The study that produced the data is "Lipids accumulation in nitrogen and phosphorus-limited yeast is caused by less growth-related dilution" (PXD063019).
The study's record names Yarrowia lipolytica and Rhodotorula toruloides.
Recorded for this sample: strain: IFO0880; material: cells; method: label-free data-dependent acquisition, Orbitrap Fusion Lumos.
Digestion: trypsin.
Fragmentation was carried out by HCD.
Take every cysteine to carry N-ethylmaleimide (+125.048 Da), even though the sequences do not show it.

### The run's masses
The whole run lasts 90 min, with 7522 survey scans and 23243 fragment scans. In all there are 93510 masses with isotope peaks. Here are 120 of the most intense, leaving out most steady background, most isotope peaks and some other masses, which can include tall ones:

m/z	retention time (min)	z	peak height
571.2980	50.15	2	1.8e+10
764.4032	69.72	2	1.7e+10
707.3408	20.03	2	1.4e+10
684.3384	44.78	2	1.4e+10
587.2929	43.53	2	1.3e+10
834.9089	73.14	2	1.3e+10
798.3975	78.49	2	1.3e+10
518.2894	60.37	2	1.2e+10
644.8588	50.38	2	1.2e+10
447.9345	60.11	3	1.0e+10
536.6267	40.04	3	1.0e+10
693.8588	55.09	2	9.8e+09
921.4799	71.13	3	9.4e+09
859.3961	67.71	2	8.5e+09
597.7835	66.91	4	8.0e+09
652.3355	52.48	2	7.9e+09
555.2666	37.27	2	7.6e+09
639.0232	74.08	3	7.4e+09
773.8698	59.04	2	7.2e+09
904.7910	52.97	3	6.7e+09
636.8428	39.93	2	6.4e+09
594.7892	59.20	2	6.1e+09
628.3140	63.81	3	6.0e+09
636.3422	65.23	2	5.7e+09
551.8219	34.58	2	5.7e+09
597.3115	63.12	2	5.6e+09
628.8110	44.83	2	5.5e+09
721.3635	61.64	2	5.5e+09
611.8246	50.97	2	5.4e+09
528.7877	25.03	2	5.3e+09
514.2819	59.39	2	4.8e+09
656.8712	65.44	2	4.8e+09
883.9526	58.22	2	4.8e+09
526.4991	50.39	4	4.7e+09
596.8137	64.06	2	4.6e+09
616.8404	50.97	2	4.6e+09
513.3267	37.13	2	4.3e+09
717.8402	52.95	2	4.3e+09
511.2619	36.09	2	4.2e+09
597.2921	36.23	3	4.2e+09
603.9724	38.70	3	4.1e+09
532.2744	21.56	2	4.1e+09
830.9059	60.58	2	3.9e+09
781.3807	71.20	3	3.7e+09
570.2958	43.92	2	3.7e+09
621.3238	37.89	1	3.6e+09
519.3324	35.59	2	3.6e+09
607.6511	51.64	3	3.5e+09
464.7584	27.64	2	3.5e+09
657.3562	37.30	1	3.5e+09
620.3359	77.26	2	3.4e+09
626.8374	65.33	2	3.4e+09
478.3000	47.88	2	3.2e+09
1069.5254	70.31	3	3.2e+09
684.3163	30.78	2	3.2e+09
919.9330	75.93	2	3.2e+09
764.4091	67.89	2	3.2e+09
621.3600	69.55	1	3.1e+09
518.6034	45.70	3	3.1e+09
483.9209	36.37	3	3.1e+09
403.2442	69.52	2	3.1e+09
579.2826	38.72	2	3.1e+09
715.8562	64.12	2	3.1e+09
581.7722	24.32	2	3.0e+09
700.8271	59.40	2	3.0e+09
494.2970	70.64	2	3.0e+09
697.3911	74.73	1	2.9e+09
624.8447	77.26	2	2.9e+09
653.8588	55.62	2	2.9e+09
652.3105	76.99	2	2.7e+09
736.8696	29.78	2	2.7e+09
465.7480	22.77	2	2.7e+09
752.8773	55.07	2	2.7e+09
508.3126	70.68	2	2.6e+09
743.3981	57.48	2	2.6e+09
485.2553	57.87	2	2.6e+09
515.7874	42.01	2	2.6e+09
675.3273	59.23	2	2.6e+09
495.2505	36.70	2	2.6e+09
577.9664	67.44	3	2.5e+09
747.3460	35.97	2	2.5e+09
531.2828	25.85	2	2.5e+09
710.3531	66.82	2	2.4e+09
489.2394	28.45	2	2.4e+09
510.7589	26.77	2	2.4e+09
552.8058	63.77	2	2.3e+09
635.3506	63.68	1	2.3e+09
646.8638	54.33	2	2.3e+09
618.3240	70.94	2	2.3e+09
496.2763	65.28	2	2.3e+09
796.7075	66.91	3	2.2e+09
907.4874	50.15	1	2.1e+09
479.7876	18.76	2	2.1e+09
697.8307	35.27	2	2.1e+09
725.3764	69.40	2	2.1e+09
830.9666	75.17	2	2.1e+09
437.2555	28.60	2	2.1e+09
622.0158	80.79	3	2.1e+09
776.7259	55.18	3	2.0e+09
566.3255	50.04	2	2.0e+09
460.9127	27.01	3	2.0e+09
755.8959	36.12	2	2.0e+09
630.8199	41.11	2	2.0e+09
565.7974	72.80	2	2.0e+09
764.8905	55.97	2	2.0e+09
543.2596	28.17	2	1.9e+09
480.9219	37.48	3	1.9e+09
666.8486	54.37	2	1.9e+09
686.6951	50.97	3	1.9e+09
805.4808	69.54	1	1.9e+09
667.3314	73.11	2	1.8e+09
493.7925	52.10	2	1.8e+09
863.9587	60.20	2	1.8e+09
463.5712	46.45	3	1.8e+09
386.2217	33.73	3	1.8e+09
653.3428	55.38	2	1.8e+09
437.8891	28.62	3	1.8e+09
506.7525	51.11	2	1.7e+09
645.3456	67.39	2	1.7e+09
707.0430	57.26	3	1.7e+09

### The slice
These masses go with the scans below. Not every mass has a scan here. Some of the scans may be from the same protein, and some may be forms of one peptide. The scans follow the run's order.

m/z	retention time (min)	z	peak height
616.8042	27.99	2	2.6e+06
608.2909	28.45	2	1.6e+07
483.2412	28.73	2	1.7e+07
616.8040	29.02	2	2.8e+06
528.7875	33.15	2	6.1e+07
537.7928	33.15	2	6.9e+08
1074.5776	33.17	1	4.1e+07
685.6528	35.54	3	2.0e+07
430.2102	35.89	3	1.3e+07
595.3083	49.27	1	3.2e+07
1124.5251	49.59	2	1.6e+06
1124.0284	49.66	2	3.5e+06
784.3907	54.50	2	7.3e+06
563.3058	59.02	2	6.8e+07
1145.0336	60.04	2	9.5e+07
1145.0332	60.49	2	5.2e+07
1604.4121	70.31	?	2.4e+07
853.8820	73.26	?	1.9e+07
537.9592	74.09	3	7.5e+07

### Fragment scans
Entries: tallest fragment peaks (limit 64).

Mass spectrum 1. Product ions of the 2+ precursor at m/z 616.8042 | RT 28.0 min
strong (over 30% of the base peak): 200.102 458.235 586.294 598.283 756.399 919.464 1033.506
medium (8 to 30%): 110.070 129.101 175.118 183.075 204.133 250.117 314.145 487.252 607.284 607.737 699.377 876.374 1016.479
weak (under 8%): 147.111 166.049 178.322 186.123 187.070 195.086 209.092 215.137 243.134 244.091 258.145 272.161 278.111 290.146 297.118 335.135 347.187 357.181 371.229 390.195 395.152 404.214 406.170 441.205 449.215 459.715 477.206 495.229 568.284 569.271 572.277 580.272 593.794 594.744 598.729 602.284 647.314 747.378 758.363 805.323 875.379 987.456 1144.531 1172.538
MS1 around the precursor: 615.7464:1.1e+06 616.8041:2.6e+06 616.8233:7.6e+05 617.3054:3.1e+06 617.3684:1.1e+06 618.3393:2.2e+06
Assignment: AQNYGIQPADR
Probability correct: 99%
Source protein: Ubiquitin-activating enzyme E1 1 (FGENESH: predicted gene_2.686, A0A0K3CEN8)
What each peak is:
m/z 175.118: y1
m/z 290.146: y2
m/z 458.235: y4
m/z 586.294: y5
m/z 699.377: y6
m/z 756.399: y7
m/z 919.464: y8
m/z 1033.506: y9
m/z 200.102: b2
m/z 314.145: b3
m/z 477.206: b4
m/z 647.314: b6
m/z 441.205: y4-NH3
m/z 568.284: y5-H2O
m/z 569.271: y5-NH3
m/z 1016.479: y9-NH3
m/z 1144.531: y10-NH3
m/z 572.277: y10-H2O++
m/z 183.075: b2-NH3
m/z 297.118: b3-NH3
m/z 449.215: a4
m/z 187.070: int AD
m/z 250.117: int NY-CO
m/z 278.111: int NY
m/z 335.135: int NYG
m/z 406.170: int QNY

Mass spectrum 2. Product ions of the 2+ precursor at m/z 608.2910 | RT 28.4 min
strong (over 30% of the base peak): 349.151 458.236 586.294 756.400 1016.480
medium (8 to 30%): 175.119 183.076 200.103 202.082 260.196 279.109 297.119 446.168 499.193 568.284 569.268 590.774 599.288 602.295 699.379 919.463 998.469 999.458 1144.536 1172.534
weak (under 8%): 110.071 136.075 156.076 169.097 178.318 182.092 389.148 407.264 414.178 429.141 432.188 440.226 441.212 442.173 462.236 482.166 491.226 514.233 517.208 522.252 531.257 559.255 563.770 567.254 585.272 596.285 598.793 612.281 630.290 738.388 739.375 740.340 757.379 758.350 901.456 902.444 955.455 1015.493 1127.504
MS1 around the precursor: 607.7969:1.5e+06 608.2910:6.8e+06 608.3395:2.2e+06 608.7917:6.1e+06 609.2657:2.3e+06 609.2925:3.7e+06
Compared with scan 1, the neutral mass is about 17.03 Da lighter. The peaks in common include that scan's b2, y1, y4, y5, y6, y7 and y8. Moved by the same mass: scan 1's b3 to 297.119, b6 to 630.290, y9 to 1016.480.
Assignment: AQN(-nh3)YGIQPADR
Probability correct: 90%
Source protein: Ubiquitin-activating enzyme E1 1 (FGENESH: predicted gene_2.686, A0A0K3CEN8)
What each peak is:
m/z 175.119: y1
m/z 458.236: y4
m/z 586.294: y5
m/z 699.379: y6
m/z 756.400: y7
m/z 919.463: y8
m/z 1016.480: y9
m/z 1144.536: y10
m/z 200.103: b2
m/z 297.119: b3
m/z 517.208: b5
m/z 630.290: b6
m/z 758.350: b7
m/z 440.226: y4-H2O
m/z 441.212: y4-NH3
m/z 568.284: y5-H2O
m/z 569.268: y5-NH3
m/z 738.388: y7-H2O
m/z 739.375: y7-NH3
m/z 901.456: y8-H2O
m/z 902.444: y8-NH3
m/z 998.469: y9-H2O
m/z 999.458: y9-NH3
m/z 1127.504: y10-NH3
m/z 563.770: y10-H2O++
m/z 182.092: b2-H2O
m/z 183.076: b2-NH3
m/z 279.109: b3-H2O
m/z 442.173: b4-H2O
m/z 499.193: b5-H2O
m/z 612.281: b6-H2O
m/z 740.340: b7-H2O
m/z 602.295: a6
m/z 599.288: p-H2O++
m/z 169.097: int PA
m/z 389.148: int QN(-nh3)Y
m/z 446.168: int QN(-nh3)YG
m/z 462.236: int YGIQ
m/z 136.075: imm. Y

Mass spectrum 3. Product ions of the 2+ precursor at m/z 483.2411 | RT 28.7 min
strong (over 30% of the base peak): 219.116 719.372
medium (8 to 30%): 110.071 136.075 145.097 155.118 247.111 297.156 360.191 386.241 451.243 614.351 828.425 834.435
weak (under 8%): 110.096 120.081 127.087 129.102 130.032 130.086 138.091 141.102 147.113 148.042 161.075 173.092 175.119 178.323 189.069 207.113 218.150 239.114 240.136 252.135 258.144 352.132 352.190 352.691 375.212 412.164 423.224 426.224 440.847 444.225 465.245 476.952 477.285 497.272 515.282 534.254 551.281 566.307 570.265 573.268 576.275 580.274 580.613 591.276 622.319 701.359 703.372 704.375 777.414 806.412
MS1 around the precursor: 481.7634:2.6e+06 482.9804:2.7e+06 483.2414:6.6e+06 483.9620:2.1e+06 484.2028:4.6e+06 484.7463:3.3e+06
Assignment: M(ox)VPAQFEK
Probability correct: 99%
Source protein: Ubiquitin-activating enzyme E1 1 (FGENESH: predicted gene_2.686, A0A0K3CEN8)
What each peak is:
m/z 147.113: y1
m/z 423.224: y3
m/z 551.281: y4
m/z 622.319: y5
m/z 719.372: y6
m/z 360.191: y6++
m/z 247.111: b2
m/z 129.102: y1-H2O
m/z 130.086: y1-NH3
m/z 258.144: y2-H2O
m/z 534.254: y4-NH3
m/z 701.359: y6-H2O
m/z 219.116: a2
m/z 451.243: p-CH4SO++
m/z 297.156: int PAQ
m/z 444.225: int PAQF
m/z 573.268: int PAQFE
m/z 120.081: imm. F

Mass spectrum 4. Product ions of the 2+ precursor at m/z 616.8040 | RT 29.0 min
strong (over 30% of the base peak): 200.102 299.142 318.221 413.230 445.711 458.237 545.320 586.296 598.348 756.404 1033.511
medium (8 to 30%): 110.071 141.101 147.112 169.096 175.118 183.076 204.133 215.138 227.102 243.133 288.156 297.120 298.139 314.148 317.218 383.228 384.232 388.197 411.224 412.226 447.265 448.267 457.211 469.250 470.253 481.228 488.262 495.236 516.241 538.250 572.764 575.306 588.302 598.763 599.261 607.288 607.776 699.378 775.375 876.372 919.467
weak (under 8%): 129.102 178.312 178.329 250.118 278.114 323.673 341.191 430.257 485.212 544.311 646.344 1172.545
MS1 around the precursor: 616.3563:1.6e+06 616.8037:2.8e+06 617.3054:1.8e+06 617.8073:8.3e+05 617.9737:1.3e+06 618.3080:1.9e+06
Same precursor as scan 1. Recurring here: that scan's b3, y1, y4, y5, y6, y7, y8 and y9.
Assignment: AQNYGIQPADR
Probability correct: 99%
Source protein: Ubiquitin-activating enzyme E1 1 (FGENESH: predicted gene_2.686, A0A0K3CEN8)
What each peak is:
m/z 175.118: y1
m/z 458.237: y4
m/z 586.296: y5
m/z 699.378: y6
m/z 756.404: y7
m/z 919.467: y8
m/z 1033.511: y9
m/z 200.102: b2
m/z 314.148: b3
m/z 775.375: b7
m/z 341.191: y6-H2O++
m/z 183.076: b2-NH3
m/z 297.120: b3-NH3

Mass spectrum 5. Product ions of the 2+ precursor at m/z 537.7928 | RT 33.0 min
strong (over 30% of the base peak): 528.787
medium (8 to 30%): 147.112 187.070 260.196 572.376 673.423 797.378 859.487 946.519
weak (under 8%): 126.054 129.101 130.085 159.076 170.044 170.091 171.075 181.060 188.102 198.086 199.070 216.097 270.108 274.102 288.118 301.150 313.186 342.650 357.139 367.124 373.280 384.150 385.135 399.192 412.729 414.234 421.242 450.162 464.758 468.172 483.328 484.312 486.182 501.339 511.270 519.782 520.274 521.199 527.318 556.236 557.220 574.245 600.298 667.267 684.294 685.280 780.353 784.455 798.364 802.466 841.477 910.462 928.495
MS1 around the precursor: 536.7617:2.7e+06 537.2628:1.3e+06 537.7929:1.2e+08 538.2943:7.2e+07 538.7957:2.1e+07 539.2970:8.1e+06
Assignment: QSGETAQLLK
Probability correct: 99%
Source protein: Ubiquitin-activating enzyme E1 1 (FGENESH: predicted gene_2.686, A0A0K3CEN8)
What each peak is:
m/z 147.112: y1
m/z 260.196: y2
m/z 373.280: y3
m/z 501.339: y4
m/z 572.376: y5
m/z 673.423: y6
m/z 802.466: y7
m/z 859.487: y8
m/z 946.519: y9
m/z 216.097: b2
m/z 574.245: b6
m/z 129.101: y1-H2O
m/z 130.085: y1-NH3
m/z 483.328: y4-H2O
m/z 484.312: y4-NH3
m/z 784.455: y7-H2O
m/z 841.477: y8-H2O
m/z 421.242: y8-H2O++
m/z 464.758: y9-H2O++
m/z 198.086: b2-H2O
m/z 199.070: b2-NH3
m/z 384.150: b4-H2O
m/z 385.135: b4-NH3
m/z 486.182: b5-NH3
m/z 556.236: b6-H2O
m/z 557.220: b6-NH3
m/z 684.294: b7-H2O
m/z 685.280: b7-NH3
m/z 797.378: b8-H2O
m/z 798.364: b8-NH3
m/z 910.462: b9-H2O
m/z 188.102: a2
m/z 528.787: p-H2O++
m/z 159.076: int GE-CO
m/z 187.070: int GE
m/z 270.108: int GET-H2O
m/z 274.102: int SGE
m/z 288.118: int GET
m/z 301.150: int TAQ
m/z 313.186: int AQL
m/z 414.234: int TAQL

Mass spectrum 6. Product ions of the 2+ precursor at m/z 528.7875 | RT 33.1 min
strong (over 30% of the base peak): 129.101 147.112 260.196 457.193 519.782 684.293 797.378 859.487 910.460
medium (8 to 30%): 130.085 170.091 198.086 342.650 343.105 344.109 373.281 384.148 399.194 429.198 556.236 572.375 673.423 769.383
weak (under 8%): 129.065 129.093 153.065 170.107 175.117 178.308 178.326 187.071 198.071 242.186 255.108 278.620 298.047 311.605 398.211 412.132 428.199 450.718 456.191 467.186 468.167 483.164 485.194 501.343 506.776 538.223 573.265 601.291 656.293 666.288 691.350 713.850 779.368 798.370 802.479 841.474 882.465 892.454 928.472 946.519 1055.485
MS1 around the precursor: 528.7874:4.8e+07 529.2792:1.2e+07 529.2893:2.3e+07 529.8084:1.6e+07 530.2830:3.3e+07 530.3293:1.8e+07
Relative to scan 5, the neutral mass is about 18.01 Da lighter. Shared peaks include scan 5's y1, y2, y3, y4, y5, y6 and y8. Moved by the same mass: that scan's b2 to 198.086, b6 to 556.236.
Assignment: QS(-h2o)GETAQLLK
Probability correct: 75%
Source protein: Ubiquitin-activating enzyme E1 1 (FGENESH: predicted gene_2.686, A0A0K3CEN8), if the peptide is right
What each peak is:
m/z 147.112: y1
m/z 260.196: y2
m/z 373.281: y3
m/z 501.343: y4
m/z 572.375: y5
m/z 673.423: y6
m/z 859.487: y8
m/z 198.086: b2
m/z 255.108: b3
m/z 384.148: b4
m/z 485.194: b5
m/z 556.236: b6
m/z 684.293: b7
m/z 797.378: b8
m/z 910.460: b9
m/z 129.101: y1-H2O
m/z 130.085: y1-NH3
m/z 242.186: y2-H2O
m/z 841.474: y8-H2O
m/z 467.186: b5-H2O
m/z 468.167: b5-NH3
m/z 538.223: b6-H2O
m/z 666.288: b7-H2O
m/z 779.368: b8-H2O
m/z 892.454: b9-H2O
m/z 170.091: a2
m/z 769.383: a8
m/z 882.465: a9
m/z 519.782: p-H2O++
m/z 187.071: int GE

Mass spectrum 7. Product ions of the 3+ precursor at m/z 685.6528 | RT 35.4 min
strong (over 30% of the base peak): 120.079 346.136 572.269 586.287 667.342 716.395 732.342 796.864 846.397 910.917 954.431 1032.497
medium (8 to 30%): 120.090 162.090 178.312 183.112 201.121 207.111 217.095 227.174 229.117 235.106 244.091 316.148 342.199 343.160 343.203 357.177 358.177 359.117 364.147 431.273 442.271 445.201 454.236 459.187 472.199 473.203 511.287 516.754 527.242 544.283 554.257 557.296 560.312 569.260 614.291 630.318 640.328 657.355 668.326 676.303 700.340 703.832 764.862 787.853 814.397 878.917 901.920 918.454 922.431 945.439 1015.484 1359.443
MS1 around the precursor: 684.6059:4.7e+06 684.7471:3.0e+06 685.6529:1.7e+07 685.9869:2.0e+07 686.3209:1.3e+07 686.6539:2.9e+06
Assignment: FSEVEGM(ox)NINSDGVEGARK
Probability correct: 99%
Source protein: Ubiquitin-activating enzyme E1 1 (FGENESH: predicted gene_2.686, A0A0K3CEN8)
What each peak is:
m/z 431.273: y4
m/z 560.312: y5
m/z 716.395: y7
m/z 918.454: y9
m/z 1032.497: y10
m/z 516.754: y10++
m/z 630.318: y12++
m/z 703.832: y13++
m/z 732.342: y14++
m/z 796.864: y15++
m/z 846.397: y16++
m/z 910.917: y17++
m/z 954.431: y18++
m/z 235.106: b2
m/z 364.147: b3
m/z 814.397: y8-NH3
m/z 700.340: y14-CH4SO++
m/z 764.862: y15-CH4SO++
m/z 787.853: y15-H2O++
m/z 878.917: y17-CH4SO++
m/z 901.920: y17-H2O++
m/z 922.431: y18-CH4SO++
m/z 217.095: b2-H2O
m/z 346.136: b3-H2O
m/z 445.201: b4-H2O
m/z 207.111: a2
m/z 201.121: int EV-CO
m/z 229.117: int EV
m/z 316.148: int SEV
m/z 343.160: int GVEG
m/z 357.177: int VEGA
m/z 120.079: imm. F

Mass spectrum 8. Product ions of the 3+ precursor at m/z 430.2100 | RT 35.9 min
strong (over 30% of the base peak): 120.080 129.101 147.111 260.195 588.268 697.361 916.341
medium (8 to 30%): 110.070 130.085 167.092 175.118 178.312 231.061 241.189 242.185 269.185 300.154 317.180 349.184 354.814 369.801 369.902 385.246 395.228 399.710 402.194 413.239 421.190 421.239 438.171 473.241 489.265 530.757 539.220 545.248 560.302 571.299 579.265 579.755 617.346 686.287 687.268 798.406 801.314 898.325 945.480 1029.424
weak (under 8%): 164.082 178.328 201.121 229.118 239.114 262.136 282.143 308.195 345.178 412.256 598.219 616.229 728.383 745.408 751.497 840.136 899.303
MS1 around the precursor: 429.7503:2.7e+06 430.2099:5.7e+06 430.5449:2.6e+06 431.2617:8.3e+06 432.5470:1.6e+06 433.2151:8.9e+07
Assignment: LN(deam)DFTHANDIK
Probability correct: 99%
Source protein: Ubiquitin-activating enzyme E1 1 (FGENESH: predicted gene_2.686, A0A0K3CEN8)
What each peak is:
m/z 147.111: y1
m/z 260.195: y2
m/z 489.265: y4
m/z 560.302: y5
m/z 697.361: y6
m/z 349.184: y6++
m/z 798.406: y7
m/z 399.710: y7++
m/z 945.480: y8
m/z 473.241: y8++
m/z 530.757: y9++
m/z 588.268: y10++
m/z 229.118: b2
m/z 1029.424: b9
m/z 129.101: y1-H2O
m/z 130.085: y1-NH3
m/z 242.185: y2-H2O
m/z 579.265: y10-H2O++
m/z 579.755: y10-NH3++
m/z 201.121: a2
m/z 231.061: int N(deam)D
m/z 239.114: int TH
m/z 438.171: int HAND
m/z 110.070: imm. H
m/z 120.080: imm. F

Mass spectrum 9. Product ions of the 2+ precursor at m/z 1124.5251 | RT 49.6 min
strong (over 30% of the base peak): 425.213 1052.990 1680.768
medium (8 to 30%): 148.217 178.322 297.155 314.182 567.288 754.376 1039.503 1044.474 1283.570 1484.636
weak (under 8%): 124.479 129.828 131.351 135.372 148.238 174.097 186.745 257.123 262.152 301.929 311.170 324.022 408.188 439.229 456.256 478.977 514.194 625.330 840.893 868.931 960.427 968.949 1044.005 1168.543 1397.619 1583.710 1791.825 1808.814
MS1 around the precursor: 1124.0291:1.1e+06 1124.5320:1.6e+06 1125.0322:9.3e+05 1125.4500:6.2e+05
Assignment: AAPAQQPVSNDEGLDESLYSR via the M+1 peak
Probability correct: 99%
Source protein: Ubiquitin-activating enzyme E1 1 (FGENESH: predicted gene_2.686, A0A0K3CEN8)
What each peak is:
m/z 262.152: y2
m/z 425.213: y3
m/z 625.330: y5
m/z 754.376: y6
m/z 1039.503: y9
m/z 1168.543: y10
m/z 1283.570: y11
m/z 1397.619: y12
m/z 1484.636: y13
m/z 1583.710: y14
m/z 1680.768: y15
m/z 840.893: y15++
m/z 1808.814: y16
m/z 968.949: y17++
m/z 1052.990: y19++
m/z 311.170: b4
m/z 439.229: b5
m/z 567.288: b6
m/z 408.188: y3-NH3
m/z 1791.825: y16-NH3
m/z 960.427: y17-NH3++
m/z 1044.474: y19-NH3++
m/z 257.123: int QQ
m/z 297.155: int PAQ

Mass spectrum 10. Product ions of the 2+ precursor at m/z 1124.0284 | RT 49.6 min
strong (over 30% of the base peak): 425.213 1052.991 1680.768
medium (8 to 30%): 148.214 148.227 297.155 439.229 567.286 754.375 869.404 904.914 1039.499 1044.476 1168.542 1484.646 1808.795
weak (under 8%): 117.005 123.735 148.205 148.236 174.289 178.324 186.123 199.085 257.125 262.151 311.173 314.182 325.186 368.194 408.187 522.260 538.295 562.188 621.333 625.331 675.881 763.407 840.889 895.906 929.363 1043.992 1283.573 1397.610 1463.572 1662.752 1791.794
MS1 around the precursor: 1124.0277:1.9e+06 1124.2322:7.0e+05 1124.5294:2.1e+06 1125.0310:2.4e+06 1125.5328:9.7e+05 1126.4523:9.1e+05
Assignment: AAPAQQPVSNDEGLDESLYSR
Probability correct: 99%
Source protein: Ubiquitin-activating enzyme E1 1 (FGENESH: predicted gene_2.686, A0A0K3CEN8)
What each peak is:
m/z 262.151: y2
m/z 425.213: y3
m/z 538.295: y4
m/z 625.331: y5
m/z 754.375: y6
m/z 869.404: y7
m/z 1039.499: y9
m/z 1168.542: y10
m/z 1283.573: y11
m/z 1397.610: y12
m/z 1484.646: y13
m/z 1680.768: y15
m/z 840.889: y15++
m/z 904.914: y16++
m/z 1052.991: y19++
m/z 311.173: b4
m/z 439.229: b5
m/z 567.286: b6
m/z 763.407: b8
m/z 408.187: y3-NH3
m/z 1662.752: y15-H2O
m/z 1791.794: y16-NH3
m/z 895.906: y16-H2O++
m/z 1043.992: y19-H2O++
m/z 1044.476: y19-NH3++
m/z 257.125: int QQ
m/z 297.155: int PAQ
m/z 325.186: int QPV
m/z 368.194: int APAQ
m/z 621.333: int PAQQPV

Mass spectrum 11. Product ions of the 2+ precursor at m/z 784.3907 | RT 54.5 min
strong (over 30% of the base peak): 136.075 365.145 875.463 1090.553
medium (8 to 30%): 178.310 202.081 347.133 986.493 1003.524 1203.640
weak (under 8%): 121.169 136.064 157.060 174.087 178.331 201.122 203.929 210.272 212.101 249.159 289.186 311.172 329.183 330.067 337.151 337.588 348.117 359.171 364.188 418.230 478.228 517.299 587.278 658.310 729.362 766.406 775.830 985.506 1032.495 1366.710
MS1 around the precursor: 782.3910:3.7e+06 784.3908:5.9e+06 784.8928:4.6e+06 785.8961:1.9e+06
Assignment: NSYLSQPNFVEAAK
Probability correct: 99%
Source protein: Ubiquitin-activating enzyme E1 1 (FGENESH: predicted gene_2.686, A0A0K3CEN8)
What each peak is:
m/z 289.186: y3
m/z 418.230: y4
m/z 517.299: y5
m/z 875.463: y8
m/z 1003.524: y9
m/z 1090.553: y10
m/z 1203.640: y11
m/z 1366.710: y12
m/z 202.081: b2
m/z 365.145: b3
m/z 478.228: b4
m/z 201.122: y2-NH3
m/z 985.506: y9-H2O
m/z 986.493: y9-NH3
m/z 347.133: b3-H2O
m/z 348.117: b3-NH3
m/z 174.087: a2
m/z 337.151: a3
m/z 311.172: int LSQ-H2O
m/z 329.183: int LSQ
m/z 359.171: int PNF
m/z 364.188: int SYL
m/z 136.075: imm. Y

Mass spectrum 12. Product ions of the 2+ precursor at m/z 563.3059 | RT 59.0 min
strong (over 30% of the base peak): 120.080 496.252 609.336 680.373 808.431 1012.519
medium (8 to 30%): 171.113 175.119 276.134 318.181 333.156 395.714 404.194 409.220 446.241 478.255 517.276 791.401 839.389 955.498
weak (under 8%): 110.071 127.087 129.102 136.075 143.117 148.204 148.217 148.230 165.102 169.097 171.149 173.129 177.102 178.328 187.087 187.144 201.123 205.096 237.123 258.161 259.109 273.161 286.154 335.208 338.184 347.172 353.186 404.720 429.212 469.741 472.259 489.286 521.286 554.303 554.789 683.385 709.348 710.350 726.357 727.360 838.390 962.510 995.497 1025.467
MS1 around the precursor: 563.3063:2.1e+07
Assignment: IGFQALSAYR
Probability correct: 99%
Source protein: Ubiquitin-activating enzyme E1 1 (FGENESH: predicted gene_2.686, A0A0K3CEN8)
What each peak is:
m/z 175.119: y1
m/z 338.184: y2
m/z 409.220: y3
m/z 496.252: y4
m/z 609.336: y5
m/z 680.373: y6
m/z 808.431: y7
m/z 404.720: y7++
m/z 955.498: y8
m/z 478.255: y8++
m/z 1012.519: y9
m/z 171.113: b2
m/z 318.181: b3
m/z 446.241: b4
m/z 517.276: b5
m/z 791.401: y7-NH3
m/z 395.714: y7-H2O++
m/z 469.741: y8-NH3++
m/z 995.497: y9-NH3
m/z 429.212: b4-NH3
m/z 143.117: a2
m/z 554.303: p-H2O++
m/z 554.789: p-NH3++
m/z 173.129: int LS-CO
m/z 177.102: int GF-CO
m/z 201.123: int LS
m/z 205.096: int GF
m/z 276.134: int FQ
m/z 333.156: int GFQ
m/z 347.172: int FQA
m/z 404.194: int GFQA
m/z 120.080: imm. F
m/z 136.075: imm. Y

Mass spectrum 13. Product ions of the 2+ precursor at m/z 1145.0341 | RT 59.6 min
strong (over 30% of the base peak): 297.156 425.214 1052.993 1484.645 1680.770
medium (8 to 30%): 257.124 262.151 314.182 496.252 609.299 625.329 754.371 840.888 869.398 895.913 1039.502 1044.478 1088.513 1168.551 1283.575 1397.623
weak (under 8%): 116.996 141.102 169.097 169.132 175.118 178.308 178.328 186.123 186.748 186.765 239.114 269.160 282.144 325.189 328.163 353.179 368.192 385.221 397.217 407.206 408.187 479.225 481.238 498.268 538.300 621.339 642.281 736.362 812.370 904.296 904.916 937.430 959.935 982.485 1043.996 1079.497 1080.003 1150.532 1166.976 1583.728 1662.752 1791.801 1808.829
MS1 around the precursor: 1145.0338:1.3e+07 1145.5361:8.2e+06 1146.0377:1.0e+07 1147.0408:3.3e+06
Against scan 10, the neutral mass is about 42.01 Da heavier. The peaks in common include that scan's y10, y11, y12, y13, y15, y15++, y16++ and y19++. Moved by the same mass: that scan's b4 to 353.179, b5 to 481.238, b6 to 609.299.
Assignment: (ac)-AAPAQQPVSNDEGLDESLYSR
Probability correct: 99%
Source protein: Ubiquitin-activating enzyme E1 1 (FGENESH: predicted gene_2.686, A0A0K3CEN8)
What each peak is:
m/z 175.118: y1
m/z 262.151: y2
m/z 425.214: y3
m/z 538.300: y4
m/z 625.329: y5
m/z 754.371: y6
m/z 869.398: y7
m/z 982.485: y8
m/z 1039.502: y9
m/z 1168.551: y10
m/z 1283.575: y11
m/z 1397.623: y12
m/z 1484.645: y13
m/z 1583.728: y14
m/z 1680.770: y15
m/z 840.888: y15++
m/z 1808.829: y16
m/z 904.916: y16++
m/z 1052.993: y19++
m/z 1088.513: y20++
m/z 282.144: b3
m/z 353.179: b4
m/z 481.238: b5
m/z 609.299: b6
m/z 407.206: y3-H2O
m/z 408.187: y3-NH3
m/z 736.362: y6-H2O
m/z 1150.532: y10-H2O
m/z 1662.752: y15-H2O
m/z 1791.801: y16-NH3
m/z 895.913: y16-H2O++
m/z 959.935: y17-H2O++
m/z 1043.996: y19-H2O++
m/z 1044.478: y19-NH3++
m/z 1079.497: y20-H2O++
m/z 1080.003: y20-NH3++
m/z 325.189: a4
m/z 141.102: int AP-CO
m/z 169.097: int AP
m/z 257.124: int QQ
m/z 297.156: int PAQ
m/z 328.163: int AQQ
m/z 368.192: int APAQ
m/z 621.339: int PAQQPV

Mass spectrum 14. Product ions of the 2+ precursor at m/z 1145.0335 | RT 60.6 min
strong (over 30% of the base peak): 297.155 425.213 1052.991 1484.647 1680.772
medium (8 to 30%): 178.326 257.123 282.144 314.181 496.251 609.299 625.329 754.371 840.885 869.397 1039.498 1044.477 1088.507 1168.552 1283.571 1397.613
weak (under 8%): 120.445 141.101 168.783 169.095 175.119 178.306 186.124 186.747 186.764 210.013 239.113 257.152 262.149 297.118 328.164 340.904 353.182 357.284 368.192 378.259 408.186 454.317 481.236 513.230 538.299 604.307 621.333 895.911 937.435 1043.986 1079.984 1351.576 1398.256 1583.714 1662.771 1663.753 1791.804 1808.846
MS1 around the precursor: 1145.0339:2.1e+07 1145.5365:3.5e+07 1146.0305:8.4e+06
The same precursor as scan 13. Recurring here: that scan's y11, y12, y13, y14, y15, y15++, y19++ and y20++.
Assignment: (ac)-AAPAQQPVSNDEGLDESLYSR
Probability correct: 99%
Source protein: Ubiquitin-activating enzyme E1 1 (FGENESH: predicted gene_2.686, A0A0K3CEN8)
What each peak is:
m/z 175.119: y1
m/z 262.149: y2
m/z 425.213: y3
m/z 538.299: y4
m/z 625.329: y5
m/z 754.371: y6
m/z 869.397: y7
m/z 1039.498: y9
m/z 1168.552: y10
m/z 1283.571: y11
m/z 1397.613: y12
m/z 1484.647: y13
m/z 1583.714: y14
m/z 1680.772: y15
m/z 840.885: y15++
m/z 1052.991: y19++
m/z 1088.507: y20++
m/z 282.144: b3
m/z 353.182: b4
m/z 481.236: b5
m/z 609.299: b6
m/z 408.186: y3-NH3
m/z 1662.771: y15-H2O
m/z 1663.753: y15-NH3
m/z 1791.804: y16-NH3
m/z 895.911: y16-H2O++
m/z 1043.986: y19-H2O++
m/z 1044.477: y19-NH3++
m/z 1079.984: y20-NH3++
m/z 141.101: int AP-CO
m/z 169.095: int AP
m/z 257.123: int QQ
m/z 297.155: int PAQ
m/z 368.192: int APAQ
m/z 513.230: int PVSND
m/z 621.333: int PAQQPV

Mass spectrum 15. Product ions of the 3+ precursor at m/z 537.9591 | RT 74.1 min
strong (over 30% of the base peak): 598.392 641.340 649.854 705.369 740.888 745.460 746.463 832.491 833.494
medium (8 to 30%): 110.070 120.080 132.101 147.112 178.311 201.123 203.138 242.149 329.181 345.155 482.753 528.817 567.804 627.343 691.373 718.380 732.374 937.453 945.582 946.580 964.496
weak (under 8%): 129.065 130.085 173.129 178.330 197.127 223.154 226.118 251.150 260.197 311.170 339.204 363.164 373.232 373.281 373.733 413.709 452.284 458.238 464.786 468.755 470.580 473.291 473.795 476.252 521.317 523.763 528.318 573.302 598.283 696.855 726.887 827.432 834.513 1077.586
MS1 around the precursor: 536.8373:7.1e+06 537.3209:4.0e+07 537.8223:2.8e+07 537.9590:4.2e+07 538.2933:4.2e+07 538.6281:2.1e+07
Assignment: FDRPPTLHIGFQAL
Probability correct: 99%
Source protein: Ubiquitin-activating enzyme E1 1 (FGENESH: predicted gene_2.686, A0A0K3CEN8)
What each peak is:
m/z 132.101: y1
m/z 203.138: y2
m/z 827.432: b7
m/z 964.496: b8
m/z 482.753: b8++
m/z 1077.586: b9
m/z 567.804: b10++
m/z 641.340: b11++
m/z 705.369: b12++
m/z 740.888: b13++
m/z 696.855: b12-NH3++
m/z 732.374: b13-NH3++
m/z 110.070: imm. H
m/z 120.080: imm. F

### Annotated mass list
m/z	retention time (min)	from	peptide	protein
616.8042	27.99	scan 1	AQNYGIQPADR	Ubiquitin-activating enzyme E1 1 (A0A0K3CEN8)
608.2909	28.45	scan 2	AQN(-nh3)YGIQPADR	Ubiquitin-activating enzyme E1 1 (A0A0K3CEN8)
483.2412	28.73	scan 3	M(ox)VPAQFEK	Ubiquitin-activating enzyme E1 1 (A0A0K3CEN8)
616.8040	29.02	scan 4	AQNYGIQPADR	Ubiquitin-activating enzyme E1 1 (A0A0K3CEN8)
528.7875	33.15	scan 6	QS(-h2o)GETAQLLK (uncertain)	Ubiquitin-activating enzyme E1 1 (A0A0K3CEN8), if the peptide is right
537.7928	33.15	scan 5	QSGETAQLLK	Ubiquitin-activating enzyme E1 1 (A0A0K3CEN8)
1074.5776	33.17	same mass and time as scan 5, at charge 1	QSGETAQLLK	Ubiquitin-activating enzyme E1 1 (A0A0K3CEN8)
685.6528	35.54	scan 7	FSEVEGM(ox)NINSDGVEGARK	Ubiquitin-activating enzyme E1 1 (A0A0K3CEN8)
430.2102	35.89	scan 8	LN(deam)DFTHANDIK	Ubiquitin-activating enzyme E1 1 (A0A0K3CEN8)
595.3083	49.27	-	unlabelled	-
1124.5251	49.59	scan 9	AAPAQQPVSNDEGLDESLYSR via the M+1 peak	Ubiquitin-activating enzyme E1 1 (A0A0K3CEN8)
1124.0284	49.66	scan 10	AAPAQQPVSNDEGLDESLYSR	Ubiquitin-activating enzyme E1 1 (A0A0K3CEN8)
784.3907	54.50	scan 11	NSYLSQPNFVEAAK	Ubiquitin-activating enzyme E1 1 (A0A0K3CEN8)
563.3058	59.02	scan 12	IGFQALSAYR	Ubiquitin-activating enzyme E1 1 (A0A0K3CEN8)
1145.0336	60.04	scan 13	(ac)-AAPAQQPVSNDEGLDESLYSR	Ubiquitin-activating enzyme E1 1 (A0A0K3CEN8)
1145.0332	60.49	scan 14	(ac)-AAPAQQPVSNDEGLDESLYSR	Ubiquitin-activating enzyme E1 1 (A0A0K3CEN8)
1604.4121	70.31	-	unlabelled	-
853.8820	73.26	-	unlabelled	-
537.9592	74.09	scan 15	FDRPPTLHIGFQAL	Ubiquitin-activating enzyme E1 1 (A0A0K3CEN8)

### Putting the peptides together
- Scans 1, 2, 3, 4, 5, 7, 8, 9, 10, 11, 12, 13, 14 and 15: 9 peptides of Ubiquitin-activating enzyme E1 1 (FGENESH: predicted gene_2.686, A0A0K3CEN8). These scans cover residues 2-22, 139-149, 214-232, 289-306, 629-652, 810-817 and 836-846 of its 1023 residues. Scan 6 may belong here too.